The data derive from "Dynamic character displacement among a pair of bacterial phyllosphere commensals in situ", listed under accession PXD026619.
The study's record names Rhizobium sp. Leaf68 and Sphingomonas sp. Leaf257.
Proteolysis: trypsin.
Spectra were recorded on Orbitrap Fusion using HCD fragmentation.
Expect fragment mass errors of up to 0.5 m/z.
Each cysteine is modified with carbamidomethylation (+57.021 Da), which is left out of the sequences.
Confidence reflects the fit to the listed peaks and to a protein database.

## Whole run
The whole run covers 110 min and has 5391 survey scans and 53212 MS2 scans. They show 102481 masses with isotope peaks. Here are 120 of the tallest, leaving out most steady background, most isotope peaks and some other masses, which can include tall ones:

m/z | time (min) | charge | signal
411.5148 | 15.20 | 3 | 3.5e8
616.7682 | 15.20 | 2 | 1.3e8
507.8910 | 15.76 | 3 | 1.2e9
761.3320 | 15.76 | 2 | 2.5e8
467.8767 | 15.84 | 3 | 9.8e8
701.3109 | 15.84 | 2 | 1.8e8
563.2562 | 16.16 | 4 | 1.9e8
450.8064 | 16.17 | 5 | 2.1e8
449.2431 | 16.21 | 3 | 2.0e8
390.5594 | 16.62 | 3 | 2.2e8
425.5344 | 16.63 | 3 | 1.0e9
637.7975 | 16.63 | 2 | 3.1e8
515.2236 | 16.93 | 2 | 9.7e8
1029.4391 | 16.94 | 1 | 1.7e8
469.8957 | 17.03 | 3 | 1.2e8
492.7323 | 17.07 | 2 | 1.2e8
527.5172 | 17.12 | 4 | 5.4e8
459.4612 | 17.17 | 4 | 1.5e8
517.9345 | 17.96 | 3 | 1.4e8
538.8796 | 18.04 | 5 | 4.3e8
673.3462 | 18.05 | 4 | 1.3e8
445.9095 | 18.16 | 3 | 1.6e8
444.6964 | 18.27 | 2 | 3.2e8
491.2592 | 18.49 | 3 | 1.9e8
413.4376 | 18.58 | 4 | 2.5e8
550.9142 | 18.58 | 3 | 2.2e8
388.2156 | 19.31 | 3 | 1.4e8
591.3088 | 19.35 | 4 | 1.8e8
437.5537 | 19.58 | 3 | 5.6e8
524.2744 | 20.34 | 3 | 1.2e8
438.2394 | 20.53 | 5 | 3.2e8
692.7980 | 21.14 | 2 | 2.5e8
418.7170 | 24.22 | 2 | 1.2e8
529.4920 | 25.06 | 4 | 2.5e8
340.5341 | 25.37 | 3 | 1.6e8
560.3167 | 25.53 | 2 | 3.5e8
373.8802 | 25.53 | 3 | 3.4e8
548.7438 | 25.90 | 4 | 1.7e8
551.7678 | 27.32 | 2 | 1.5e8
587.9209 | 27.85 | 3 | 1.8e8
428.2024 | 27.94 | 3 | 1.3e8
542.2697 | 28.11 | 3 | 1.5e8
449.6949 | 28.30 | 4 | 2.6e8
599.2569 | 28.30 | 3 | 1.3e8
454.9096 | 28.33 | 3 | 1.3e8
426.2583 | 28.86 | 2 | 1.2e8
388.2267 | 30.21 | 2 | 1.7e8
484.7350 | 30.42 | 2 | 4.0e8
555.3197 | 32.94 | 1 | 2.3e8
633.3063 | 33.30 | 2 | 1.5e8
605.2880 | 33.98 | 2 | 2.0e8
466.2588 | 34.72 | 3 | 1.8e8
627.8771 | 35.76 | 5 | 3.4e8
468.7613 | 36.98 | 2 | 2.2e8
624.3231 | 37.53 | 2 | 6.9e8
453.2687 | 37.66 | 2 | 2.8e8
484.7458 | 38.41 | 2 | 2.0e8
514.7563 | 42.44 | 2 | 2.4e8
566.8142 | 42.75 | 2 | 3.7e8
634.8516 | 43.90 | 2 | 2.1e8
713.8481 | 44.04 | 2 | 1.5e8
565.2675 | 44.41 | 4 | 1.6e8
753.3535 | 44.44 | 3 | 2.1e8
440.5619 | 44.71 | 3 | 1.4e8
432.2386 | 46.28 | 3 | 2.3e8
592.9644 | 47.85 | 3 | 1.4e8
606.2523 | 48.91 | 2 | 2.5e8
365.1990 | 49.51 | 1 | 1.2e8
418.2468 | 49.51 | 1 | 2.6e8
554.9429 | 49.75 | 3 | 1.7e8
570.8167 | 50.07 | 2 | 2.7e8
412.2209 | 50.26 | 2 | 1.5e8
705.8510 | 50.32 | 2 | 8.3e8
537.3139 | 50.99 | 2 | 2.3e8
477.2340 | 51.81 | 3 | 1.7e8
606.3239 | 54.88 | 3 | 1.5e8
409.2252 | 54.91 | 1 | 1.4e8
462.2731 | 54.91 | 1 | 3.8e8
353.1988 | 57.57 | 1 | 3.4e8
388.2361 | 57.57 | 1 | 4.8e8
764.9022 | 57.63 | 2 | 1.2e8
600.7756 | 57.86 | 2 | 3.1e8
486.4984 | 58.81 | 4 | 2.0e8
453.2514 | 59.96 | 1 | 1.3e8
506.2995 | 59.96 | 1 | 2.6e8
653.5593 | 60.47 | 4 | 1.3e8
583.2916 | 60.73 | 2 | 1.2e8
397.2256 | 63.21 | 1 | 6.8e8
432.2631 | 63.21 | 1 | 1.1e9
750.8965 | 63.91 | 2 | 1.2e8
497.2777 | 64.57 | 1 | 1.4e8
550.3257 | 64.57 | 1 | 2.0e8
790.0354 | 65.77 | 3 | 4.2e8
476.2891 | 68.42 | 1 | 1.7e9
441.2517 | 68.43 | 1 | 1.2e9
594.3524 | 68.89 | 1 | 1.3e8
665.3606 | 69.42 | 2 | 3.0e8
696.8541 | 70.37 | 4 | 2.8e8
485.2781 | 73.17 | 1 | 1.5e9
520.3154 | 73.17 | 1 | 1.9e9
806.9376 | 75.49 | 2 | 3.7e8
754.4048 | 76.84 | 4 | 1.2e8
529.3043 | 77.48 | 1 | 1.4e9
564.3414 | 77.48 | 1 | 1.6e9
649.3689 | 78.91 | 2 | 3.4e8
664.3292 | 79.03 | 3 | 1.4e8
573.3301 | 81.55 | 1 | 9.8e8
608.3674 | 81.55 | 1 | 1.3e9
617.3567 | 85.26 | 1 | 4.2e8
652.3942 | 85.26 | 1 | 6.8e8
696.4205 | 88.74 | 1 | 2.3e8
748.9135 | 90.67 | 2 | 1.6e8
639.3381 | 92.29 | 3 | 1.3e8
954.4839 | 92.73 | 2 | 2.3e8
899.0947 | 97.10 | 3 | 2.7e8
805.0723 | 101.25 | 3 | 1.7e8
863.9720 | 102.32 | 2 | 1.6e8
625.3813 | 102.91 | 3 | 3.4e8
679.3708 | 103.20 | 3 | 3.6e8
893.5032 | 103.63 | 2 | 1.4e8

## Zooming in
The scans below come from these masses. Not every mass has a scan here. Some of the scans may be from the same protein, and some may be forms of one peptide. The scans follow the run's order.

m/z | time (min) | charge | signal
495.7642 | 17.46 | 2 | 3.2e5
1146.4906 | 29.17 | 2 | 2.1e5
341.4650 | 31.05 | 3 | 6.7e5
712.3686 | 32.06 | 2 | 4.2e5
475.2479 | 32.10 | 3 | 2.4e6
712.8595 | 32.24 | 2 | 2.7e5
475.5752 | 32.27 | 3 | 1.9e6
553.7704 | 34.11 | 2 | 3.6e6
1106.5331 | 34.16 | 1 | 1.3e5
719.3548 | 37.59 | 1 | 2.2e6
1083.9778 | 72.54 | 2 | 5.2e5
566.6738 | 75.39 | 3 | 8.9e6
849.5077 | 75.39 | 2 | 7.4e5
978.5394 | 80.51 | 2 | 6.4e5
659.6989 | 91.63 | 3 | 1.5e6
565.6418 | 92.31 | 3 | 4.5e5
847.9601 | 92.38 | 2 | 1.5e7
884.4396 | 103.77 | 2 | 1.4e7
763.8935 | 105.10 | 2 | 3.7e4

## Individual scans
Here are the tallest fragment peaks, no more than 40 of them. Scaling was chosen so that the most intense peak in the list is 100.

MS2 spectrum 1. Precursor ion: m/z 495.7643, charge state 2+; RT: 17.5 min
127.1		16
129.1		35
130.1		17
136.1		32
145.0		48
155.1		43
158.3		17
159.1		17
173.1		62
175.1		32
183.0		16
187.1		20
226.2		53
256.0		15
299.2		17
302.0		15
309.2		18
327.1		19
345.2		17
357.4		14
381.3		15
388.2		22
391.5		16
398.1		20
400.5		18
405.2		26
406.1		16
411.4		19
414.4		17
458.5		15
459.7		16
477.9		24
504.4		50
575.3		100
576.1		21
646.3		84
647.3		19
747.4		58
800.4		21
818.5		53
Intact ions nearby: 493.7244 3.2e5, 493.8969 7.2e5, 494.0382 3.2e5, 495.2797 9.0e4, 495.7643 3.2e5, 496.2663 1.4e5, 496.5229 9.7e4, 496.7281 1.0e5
Annotation: y1 +R 175.1, y3 +TE 405.2, y4 +V 504.4, y5 +A 575.3, y6 +A 646.3, y7 +T 747.4, y8 +A 818.5, b2 +AT 173.1, b4 +AT 345.2, y8-18 800.4, b2-18 155.1, b3-18 226.2, b4-18 327.1, b5-18 398.1, a2 145.0, y3-17 or a5 388.2, y5 M+1 576.1, y6 M+1 647.3
Top hit: ATATAAVTER
Estimated confidence: firm, 99%
Also possible: -
Protein: Thymidylate kinase (tmk, A0A7Y7UR75, Sphingomonas sanguinis)

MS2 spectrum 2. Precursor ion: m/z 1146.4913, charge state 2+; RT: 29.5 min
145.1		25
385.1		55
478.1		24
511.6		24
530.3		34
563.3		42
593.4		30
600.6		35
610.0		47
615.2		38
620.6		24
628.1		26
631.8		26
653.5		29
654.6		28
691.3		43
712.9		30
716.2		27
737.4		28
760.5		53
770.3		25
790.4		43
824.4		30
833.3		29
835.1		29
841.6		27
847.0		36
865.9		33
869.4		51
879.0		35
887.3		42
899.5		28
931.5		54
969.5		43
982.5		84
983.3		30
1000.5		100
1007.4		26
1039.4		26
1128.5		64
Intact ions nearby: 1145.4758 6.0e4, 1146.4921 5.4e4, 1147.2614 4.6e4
Annotation: none
Top hit: no reliable match

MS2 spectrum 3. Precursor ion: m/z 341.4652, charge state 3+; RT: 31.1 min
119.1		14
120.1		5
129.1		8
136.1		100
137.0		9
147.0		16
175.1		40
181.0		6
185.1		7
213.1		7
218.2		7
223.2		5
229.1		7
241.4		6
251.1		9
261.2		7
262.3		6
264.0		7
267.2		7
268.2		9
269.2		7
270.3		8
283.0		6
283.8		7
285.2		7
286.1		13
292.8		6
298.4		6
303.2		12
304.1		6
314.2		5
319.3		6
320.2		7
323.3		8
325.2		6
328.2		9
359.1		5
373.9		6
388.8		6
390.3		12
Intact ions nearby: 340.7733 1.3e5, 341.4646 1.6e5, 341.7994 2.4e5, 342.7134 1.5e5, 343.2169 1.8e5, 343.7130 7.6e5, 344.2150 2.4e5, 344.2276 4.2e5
Annotation: none
Top hit: none found

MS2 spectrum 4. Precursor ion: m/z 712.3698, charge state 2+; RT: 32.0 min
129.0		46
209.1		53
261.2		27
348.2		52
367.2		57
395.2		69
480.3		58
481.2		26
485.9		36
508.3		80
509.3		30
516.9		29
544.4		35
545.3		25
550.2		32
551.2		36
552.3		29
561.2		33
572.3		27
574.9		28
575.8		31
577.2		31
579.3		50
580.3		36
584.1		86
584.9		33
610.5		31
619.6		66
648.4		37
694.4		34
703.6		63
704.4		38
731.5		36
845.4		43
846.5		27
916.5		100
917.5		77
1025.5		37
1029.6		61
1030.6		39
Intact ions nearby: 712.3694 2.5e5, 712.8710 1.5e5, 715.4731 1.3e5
Annotation: y3 +GGK 261.2, y4 +S 348.2, y8 731.5, y9 +N 845.4, y10 +A 916.5, y11 +L 1029.6, y12^2 +H 584.1, y13^2 +A 619.6, b4 395.2, b5 +L 508.3, b6 +A 579.3, y12-18^2 574.9, y6 or b6-18 561.2, precursor-18^2 703.6, b5 M+1 509.3, y11 M+1 1030.6
Top hit: ADAHLANGLNVSGGK
Estimated confidence: firm, 99%
Also possible: -
Protein: Alanine dehydrogenase (SB4_12110, A0A147IRW6, Sphingomonas sanguinis)

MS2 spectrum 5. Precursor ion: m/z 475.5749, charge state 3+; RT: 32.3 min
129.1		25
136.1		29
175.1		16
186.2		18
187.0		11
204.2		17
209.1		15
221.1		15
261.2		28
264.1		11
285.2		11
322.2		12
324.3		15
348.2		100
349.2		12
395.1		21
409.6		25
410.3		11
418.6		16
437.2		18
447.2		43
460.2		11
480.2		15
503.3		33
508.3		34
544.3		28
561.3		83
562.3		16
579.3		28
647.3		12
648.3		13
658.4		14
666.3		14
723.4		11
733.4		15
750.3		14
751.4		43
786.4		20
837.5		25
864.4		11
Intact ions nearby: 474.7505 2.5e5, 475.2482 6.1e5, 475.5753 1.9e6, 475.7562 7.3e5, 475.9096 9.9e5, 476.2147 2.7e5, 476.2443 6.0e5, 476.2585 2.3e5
Relative to scan 4, this peptide measures about 0.98 Da heavier. Shared peaks include that scan's b4, b5, b6, y3 and y4.
Annotation: y2 +GK 204.2, y3 +G 261.2, y4 +S 348.2, y5 +V 447.2, y6 +N 561.3, b4 395.1, b5 +L 508.3, b6 +A 579.3, b8 +N[+0.9840]G 751.4, b9 +L 864.4, y1-18 129.1, y6-17 544.3, a5 480.2, y6 M+1 562.3
Top hit: ADAHLAN[+0.9840]GLNVSGGK
Estimated confidence: good, 90%
Also possible: -
Protein: Alanine dehydrogenase (SB4_12110, A0A147IRW6, Sphingomonas sanguinis)

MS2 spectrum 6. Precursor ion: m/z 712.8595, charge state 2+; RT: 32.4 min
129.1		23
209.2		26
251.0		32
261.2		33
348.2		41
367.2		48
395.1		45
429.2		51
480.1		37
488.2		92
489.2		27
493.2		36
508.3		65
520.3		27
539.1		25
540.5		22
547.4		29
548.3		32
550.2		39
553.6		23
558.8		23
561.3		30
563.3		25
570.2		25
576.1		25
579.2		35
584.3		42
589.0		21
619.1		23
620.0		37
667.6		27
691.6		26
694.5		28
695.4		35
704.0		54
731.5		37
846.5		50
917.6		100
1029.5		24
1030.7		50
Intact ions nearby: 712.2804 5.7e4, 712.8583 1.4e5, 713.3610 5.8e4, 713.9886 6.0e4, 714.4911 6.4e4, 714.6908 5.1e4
Same neutral mass as scan 5, at another charge and at about the same time. Shared peaks include that scan's b4, b5, b6, y3 and y4.
Annotation: y3 +GGK 261.2, y4 +S 348.2, y8 731.5, y9 +N[+0.9840] 846.5, y10 +A 917.6, y11 +L 1030.7, y12^2 +H 584.3, y13^2 +A 620.0, b4 395.1, b5 +L 508.3, b6 +A 579.2, b7 +N[+0.9840] 694.5, y1-18 129.1, y6 or b6-18 561.3, precursor-18^2 704.0
Top hit: ADAHLAN[+0.9840]GLNVSGGK
Estimated confidence: firm, 99%
Also possible: -
Protein: Alanine dehydrogenase (SB4_12110, A0A147IRW6, Sphingomonas sanguinis)

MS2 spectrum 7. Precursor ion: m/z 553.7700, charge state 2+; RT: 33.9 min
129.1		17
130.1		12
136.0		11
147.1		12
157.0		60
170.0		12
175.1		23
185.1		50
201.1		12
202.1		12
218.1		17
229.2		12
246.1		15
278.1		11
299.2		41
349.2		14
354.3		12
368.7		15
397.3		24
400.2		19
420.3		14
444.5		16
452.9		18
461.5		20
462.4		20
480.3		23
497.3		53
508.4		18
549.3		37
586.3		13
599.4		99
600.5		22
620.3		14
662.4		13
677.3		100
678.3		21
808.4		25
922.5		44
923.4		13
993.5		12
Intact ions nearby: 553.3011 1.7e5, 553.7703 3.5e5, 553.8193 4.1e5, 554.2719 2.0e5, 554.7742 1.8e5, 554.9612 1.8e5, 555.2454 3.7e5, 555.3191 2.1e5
Annotation: y1 +K 147.1, y2 +M 278.1, y3 +A 349.2, y4 +A 420.3, y5 +E 549.3, y6 +A 620.3, y7 +G 677.3, y8 +M 808.4, y9 +N 922.5, y10 +A 993.5, y10^2 497.3, b2 +LA 185.1, b3 +N 299.2, y1-18 129.1, y9-18^2 452.9, a2 157.0, y7 M+1 678.3, y9 M+1 923.4
Top hit: LANMGAEAAMK
Estimated confidence: firm, 99%
Also possible: -
Protein: Alanine dehydrogenase (SB4_12110, A0A147IRW6, Sphingomonas sanguinis)

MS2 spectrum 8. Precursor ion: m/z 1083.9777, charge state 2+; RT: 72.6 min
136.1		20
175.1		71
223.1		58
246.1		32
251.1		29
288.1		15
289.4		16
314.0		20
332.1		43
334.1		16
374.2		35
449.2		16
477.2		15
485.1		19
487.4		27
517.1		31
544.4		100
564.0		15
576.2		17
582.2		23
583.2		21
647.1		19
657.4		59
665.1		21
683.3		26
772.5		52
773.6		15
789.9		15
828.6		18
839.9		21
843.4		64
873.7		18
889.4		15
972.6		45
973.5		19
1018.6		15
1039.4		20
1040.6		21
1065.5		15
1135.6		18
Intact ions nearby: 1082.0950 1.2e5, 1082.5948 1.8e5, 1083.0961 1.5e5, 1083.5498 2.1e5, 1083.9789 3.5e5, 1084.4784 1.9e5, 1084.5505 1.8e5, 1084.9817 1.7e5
Annotation: y1 +R 175.1, y2 +A 246.1, y3 +Q 374.2, y4 +L 487.4, y5 +G 544.4, y6 +L 657.4, y7 +D 772.5, y8 +A 843.4, y9 +E 972.6, y10 +Y 1135.6, y18^2 1040.6, b2 +SY 251.1, b5 +TDD 582.2, b6 +T 683.3, b3-18 334.1, b4-18 449.2, b6-18 665.1, a2 223.1, imm Y 136.1, y7 M+1 773.6, y9 M+1 973.5
Top hit: SYTDDTYDAYEADLGLQAR
Estimated confidence: firm, 99%
Also possible: -
Protein: Thymidylate kinase (tmk, A0A7Y7UR75, Sphingomonas sanguinis)

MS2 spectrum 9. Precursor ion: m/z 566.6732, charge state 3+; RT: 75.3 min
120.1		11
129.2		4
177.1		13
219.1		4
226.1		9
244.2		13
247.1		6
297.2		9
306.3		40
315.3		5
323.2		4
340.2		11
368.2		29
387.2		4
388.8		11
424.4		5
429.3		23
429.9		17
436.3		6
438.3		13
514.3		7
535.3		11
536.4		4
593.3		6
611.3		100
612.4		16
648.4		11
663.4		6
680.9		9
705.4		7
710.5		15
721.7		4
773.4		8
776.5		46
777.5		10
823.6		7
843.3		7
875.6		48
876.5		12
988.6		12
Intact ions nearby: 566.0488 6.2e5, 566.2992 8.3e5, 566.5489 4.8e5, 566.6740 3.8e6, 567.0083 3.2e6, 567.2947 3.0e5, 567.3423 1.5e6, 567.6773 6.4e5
Annotation: y2 +PK 244.2, y3 +A 315.3, y6 +GAA 514.3, y7 +P 611.3, y7^2 306.3, y8 +V 710.5, y9 +L 823.6, b3 +NAH 323.2, b4 +L 436.3, b5 +V 535.3, b6 +I 648.4, b7 +G 705.4, b8^2 +A 388.8, b9 +V 875.6, b9^2 438.3, b10 +L 988.6, y1-18 129.2, y2-18 226.1, y3-18 297.2, y4-18 368.2, y7-18 593.3, b9-18^2 429.3, b8 or b17^2 776.5, b5 M+1 536.4, y7 M+1 612.4, b9 M+1 876.5
Top hit: NAHLVIGAVLVPGAAAPK
Estimated confidence: firm, 99%
Also possible: -
Protein: Alanine dehydrogenase (SB4_12110, A0A147IRW6, Sphingomonas sanguinis)

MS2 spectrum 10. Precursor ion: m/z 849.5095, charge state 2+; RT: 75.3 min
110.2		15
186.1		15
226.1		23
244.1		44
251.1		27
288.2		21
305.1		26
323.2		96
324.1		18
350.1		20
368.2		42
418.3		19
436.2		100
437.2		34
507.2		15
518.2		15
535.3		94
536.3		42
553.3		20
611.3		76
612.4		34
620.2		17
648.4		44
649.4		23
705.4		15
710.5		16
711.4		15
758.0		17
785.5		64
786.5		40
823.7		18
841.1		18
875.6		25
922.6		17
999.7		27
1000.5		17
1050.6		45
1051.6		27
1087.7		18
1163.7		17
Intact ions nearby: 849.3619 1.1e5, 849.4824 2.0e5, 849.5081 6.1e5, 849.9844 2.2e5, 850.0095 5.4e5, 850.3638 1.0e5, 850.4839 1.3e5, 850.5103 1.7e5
Same neutral mass as scan 9, at another charge and at about the same time. Recurring here: that scan's b5, b6, b7, b9, y2, y7, y8 and y9.
Annotation: y2 +PK 244.1, y7 611.3, y8 +V 710.5, y9 +L 823.7, y10 +V 922.6, y12 +GA 1050.6, y13 +I 1163.7, b2 +NA 186.1, b3 +H 323.2, b4 +L 436.2, b5 +V 535.3, b6 +I 648.4, b7 +G 705.4, b9 +AV 875.6, b11 +LV 1087.7, y2-18 226.1, y4-18 368.2, b3-18 305.1, b4-18 418.3, b5-17 518.2, a5 507.2, imm H 110.2, b4 M+1 437.2, b5 M+1 536.3, y7 M+1 612.4, b6 M+1 649.4, y12 M+1 1051.6
Top hit: NAHLVIGAVLVPGAAAPK
Estimated confidence: firm, 99%
Also possible: -
Protein: Alanine dehydrogenase (SB4_12110, A0A147IRW6, Sphingomonas sanguinis)

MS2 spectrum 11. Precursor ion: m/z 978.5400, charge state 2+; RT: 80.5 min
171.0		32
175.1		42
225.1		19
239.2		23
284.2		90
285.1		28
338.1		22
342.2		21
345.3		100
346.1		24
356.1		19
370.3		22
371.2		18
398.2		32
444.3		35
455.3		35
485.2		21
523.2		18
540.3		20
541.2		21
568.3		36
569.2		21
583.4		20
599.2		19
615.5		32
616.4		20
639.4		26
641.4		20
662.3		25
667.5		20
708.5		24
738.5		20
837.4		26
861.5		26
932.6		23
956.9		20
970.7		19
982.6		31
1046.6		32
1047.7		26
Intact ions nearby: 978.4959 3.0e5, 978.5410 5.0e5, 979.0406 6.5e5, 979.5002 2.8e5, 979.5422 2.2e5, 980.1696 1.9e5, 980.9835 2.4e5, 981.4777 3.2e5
Annotation: y1 +R 175.1, y3 +GL 345.3, y4 +V 444.3, y6 +M[+15.9949]A 662.3, y8 +AQ 861.5, y9 +A 932.6, y10 +N 1046.6, b2 +VA 171.0, b3 +I 284.2, b7 568.3, b8 +V 667.5, a7 540.3, a8 639.4, y10 M+1 1047.7
Top hit: VAILGGGVSGVNAAQM[+15.9949]AVGLR
Estimated confidence: firm, 99%
Also possible: -
Protein: Alanine dehydrogenase (SB4_12110, A0A147IRW6, Sphingomonas sanguinis)

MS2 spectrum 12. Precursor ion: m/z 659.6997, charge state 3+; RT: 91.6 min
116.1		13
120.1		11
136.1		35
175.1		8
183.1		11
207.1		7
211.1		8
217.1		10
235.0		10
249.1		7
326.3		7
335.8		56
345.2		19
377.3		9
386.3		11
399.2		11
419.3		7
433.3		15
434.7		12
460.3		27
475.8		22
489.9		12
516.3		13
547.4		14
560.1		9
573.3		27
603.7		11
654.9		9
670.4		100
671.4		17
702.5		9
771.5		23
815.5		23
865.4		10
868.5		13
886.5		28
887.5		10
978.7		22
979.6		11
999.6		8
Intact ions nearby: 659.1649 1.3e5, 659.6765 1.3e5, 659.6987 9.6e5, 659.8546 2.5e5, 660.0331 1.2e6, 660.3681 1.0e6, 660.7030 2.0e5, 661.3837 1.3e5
Annotation: y1 +R 175.1, y3 +VA 345.2, y4 +D 460.3, y5 +L 573.3, y6 +P 670.4, y6^2 335.8, y7 +T 771.5, y7^2 386.3, y8 +D 886.5, y9 +L 999.6, b2 +LP 211.1, b5 +APH 516.3, b8 +LSV 815.5, b9 +Y 978.7, b9^2 489.9, b12^2 +LDT 654.9, y8-18 868.5, a2 183.1, imm Y 136.1, y6 M+1 671.4, y8 M+1 887.5, b9 M+1 979.6
Top hit: LPAPHLSVYLDTPLDVAR
Estimated confidence: firm, 99%
Also possible: -
Protein: Thymidylate kinase (tmk, A0A7Y7UR75, Sphingomonas sanguinis)

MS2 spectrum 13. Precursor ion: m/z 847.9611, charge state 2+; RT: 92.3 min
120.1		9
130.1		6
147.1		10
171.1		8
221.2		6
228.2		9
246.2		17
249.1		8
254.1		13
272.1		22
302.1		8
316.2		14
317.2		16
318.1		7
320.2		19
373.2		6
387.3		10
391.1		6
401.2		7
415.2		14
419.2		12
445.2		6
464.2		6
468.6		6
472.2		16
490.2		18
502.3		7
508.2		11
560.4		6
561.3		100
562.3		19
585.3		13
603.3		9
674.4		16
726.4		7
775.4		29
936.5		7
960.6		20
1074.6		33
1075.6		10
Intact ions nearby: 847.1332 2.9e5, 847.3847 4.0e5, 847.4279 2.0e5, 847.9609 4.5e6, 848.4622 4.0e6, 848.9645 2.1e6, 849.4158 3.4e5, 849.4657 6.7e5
Annotation: y1 +K 147.1, y2 +V 246.2, y3 +A 317.2, y4 +F 464.2, y5 +P 561.3, y6 +L 674.4, y7 +T 775.4, y9 +NA 960.6, y10 +N 1074.6, b5 508.2, y1-17 130.1, y2-18 228.2, y11-18^2 585.3, b2-18 171.1, b3-18 272.1, b4-18 419.2, b5-18 490.2, b6-18 603.3, imm F 120.1, y5 M+1 562.3, y10 M+1 1075.6
Top hit: TSTFALNNATLPFAVK
Estimated confidence: firm, 99%
Also possible: -
Protein: Alanine dehydrogenase (SB4_12110, A0A147IRW6, Sphingomonas sanguinis)

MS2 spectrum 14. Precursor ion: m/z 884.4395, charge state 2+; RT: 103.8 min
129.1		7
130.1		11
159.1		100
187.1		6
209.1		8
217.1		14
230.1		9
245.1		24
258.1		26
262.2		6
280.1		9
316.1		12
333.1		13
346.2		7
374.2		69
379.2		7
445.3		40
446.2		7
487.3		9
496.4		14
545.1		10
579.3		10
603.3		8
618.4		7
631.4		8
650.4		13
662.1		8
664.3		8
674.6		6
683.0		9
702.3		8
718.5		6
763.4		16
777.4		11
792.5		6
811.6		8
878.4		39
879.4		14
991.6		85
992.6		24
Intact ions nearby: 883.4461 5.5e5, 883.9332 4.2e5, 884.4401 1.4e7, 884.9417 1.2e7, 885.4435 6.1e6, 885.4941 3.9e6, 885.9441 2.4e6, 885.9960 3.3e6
Annotation: y3 +WAG 333.1, y7 777.4, b2 +HA 209.1, b3 +A 280.1, b4 +V 379.2, b6 +AE 579.3, b7 +A 650.4, b8 +L 763.4, b9 +D 878.4, b10 +L 991.6, b10^2 496.4, b11^2 +P 545.1, b12^2 +F 618.4, b13^2 +E 683.0, b14^2 +A 718.5, b15^2 +W 811.6, y2-18 129.1, y2-17 130.1, y3-17 316.1, b3-18 262.2, imm W 159.1, b9 M+1 879.4, b10 M+1 992.6
Top hit: HAAVAEALDLPFEAWAG
Estimated confidence: firm, 99%
Also possible: -
Protein: Alanine dehydrogenase (SB4_12110, A0A147IRW6, Sphingomonas sanguinis)

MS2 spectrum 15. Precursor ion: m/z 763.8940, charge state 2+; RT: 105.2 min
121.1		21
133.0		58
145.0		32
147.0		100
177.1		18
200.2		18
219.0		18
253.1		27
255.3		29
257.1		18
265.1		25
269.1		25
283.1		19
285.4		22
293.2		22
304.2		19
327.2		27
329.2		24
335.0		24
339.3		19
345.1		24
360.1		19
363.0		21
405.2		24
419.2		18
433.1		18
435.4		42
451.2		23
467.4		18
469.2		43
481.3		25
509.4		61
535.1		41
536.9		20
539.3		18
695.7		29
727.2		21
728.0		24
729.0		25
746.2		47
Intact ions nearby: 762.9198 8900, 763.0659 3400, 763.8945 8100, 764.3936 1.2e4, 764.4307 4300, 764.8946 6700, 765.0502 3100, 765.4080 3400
Annotation: none
Top hit: no reliable match

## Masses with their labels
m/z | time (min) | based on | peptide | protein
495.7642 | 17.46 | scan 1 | ATATAAVTER | tmk
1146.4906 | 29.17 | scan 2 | unassigned | -
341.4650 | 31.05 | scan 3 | unassigned | -
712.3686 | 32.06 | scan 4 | ADAHLANGLNVSGGK | Alanine dehydrogenase (A0A147IRW6)
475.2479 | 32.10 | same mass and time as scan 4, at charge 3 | ADAHLANGLNVSGGK | Alanine dehydrogenase (A0A147IRW6)
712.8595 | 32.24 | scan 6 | ADAHLAN[+0.9840]GLNVSGGK | Alanine dehydrogenase (A0A147IRW6)
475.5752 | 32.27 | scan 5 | ADAHLAN[+0.9840]GLNVSGGK | Alanine dehydrogenase (A0A147IRW6)
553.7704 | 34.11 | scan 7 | LANMGAEAAMK | Alanine dehydrogenase (A0A147IRW6)
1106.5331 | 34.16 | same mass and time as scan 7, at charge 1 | LANMGAEAAMK | Alanine dehydrogenase (A0A147IRW6)
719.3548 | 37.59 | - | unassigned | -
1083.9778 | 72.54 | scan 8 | SYTDDTYDAYEADLGLQAR | tmk
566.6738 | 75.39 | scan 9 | NAHLVIGAVLVPGAAAPK | Alanine dehydrogenase (A0A147IRW6)
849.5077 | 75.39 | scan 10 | NAHLVIGAVLVPGAAAPK | Alanine dehydrogenase (A0A147IRW6)
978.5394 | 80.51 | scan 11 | VAILGGGVSGVNAAQM[+15.9949]AVGLR | Alanine dehydrogenase (A0A147IRW6)
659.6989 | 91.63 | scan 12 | LPAPHLSVYLDTPLDVAR | tmk
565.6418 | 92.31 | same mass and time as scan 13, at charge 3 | TSTFALNNATLPFAVK | Alanine dehydrogenase (A0A147IRW6)
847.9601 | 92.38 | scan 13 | TSTFALNNATLPFAVK | Alanine dehydrogenase (A0A147IRW6)
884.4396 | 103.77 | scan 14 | HAAVAEALDLPFEAWAG | Alanine dehydrogenase (A0A147IRW6)
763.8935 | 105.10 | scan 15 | unassigned | -

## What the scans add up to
- Scans 1, 8 and 12: 3 peptides of Thymidylate kinase (tmk, A0A7Y7UR75, Sphingomonas sanguinis). These scans cover residues 16-25, 131-148 and 158-176 of its 223 residues.
- Scans 4, 5, 6, 7, 9, 10, 11, 13 and 14: 6 peptides of Alanine dehydrogenase (SB4_12110, A0A147IRW6, Sphingomonas sanguinis). These scans cover residues 171-191, 231-248, 308-349 and 352-368 of its 368 residues.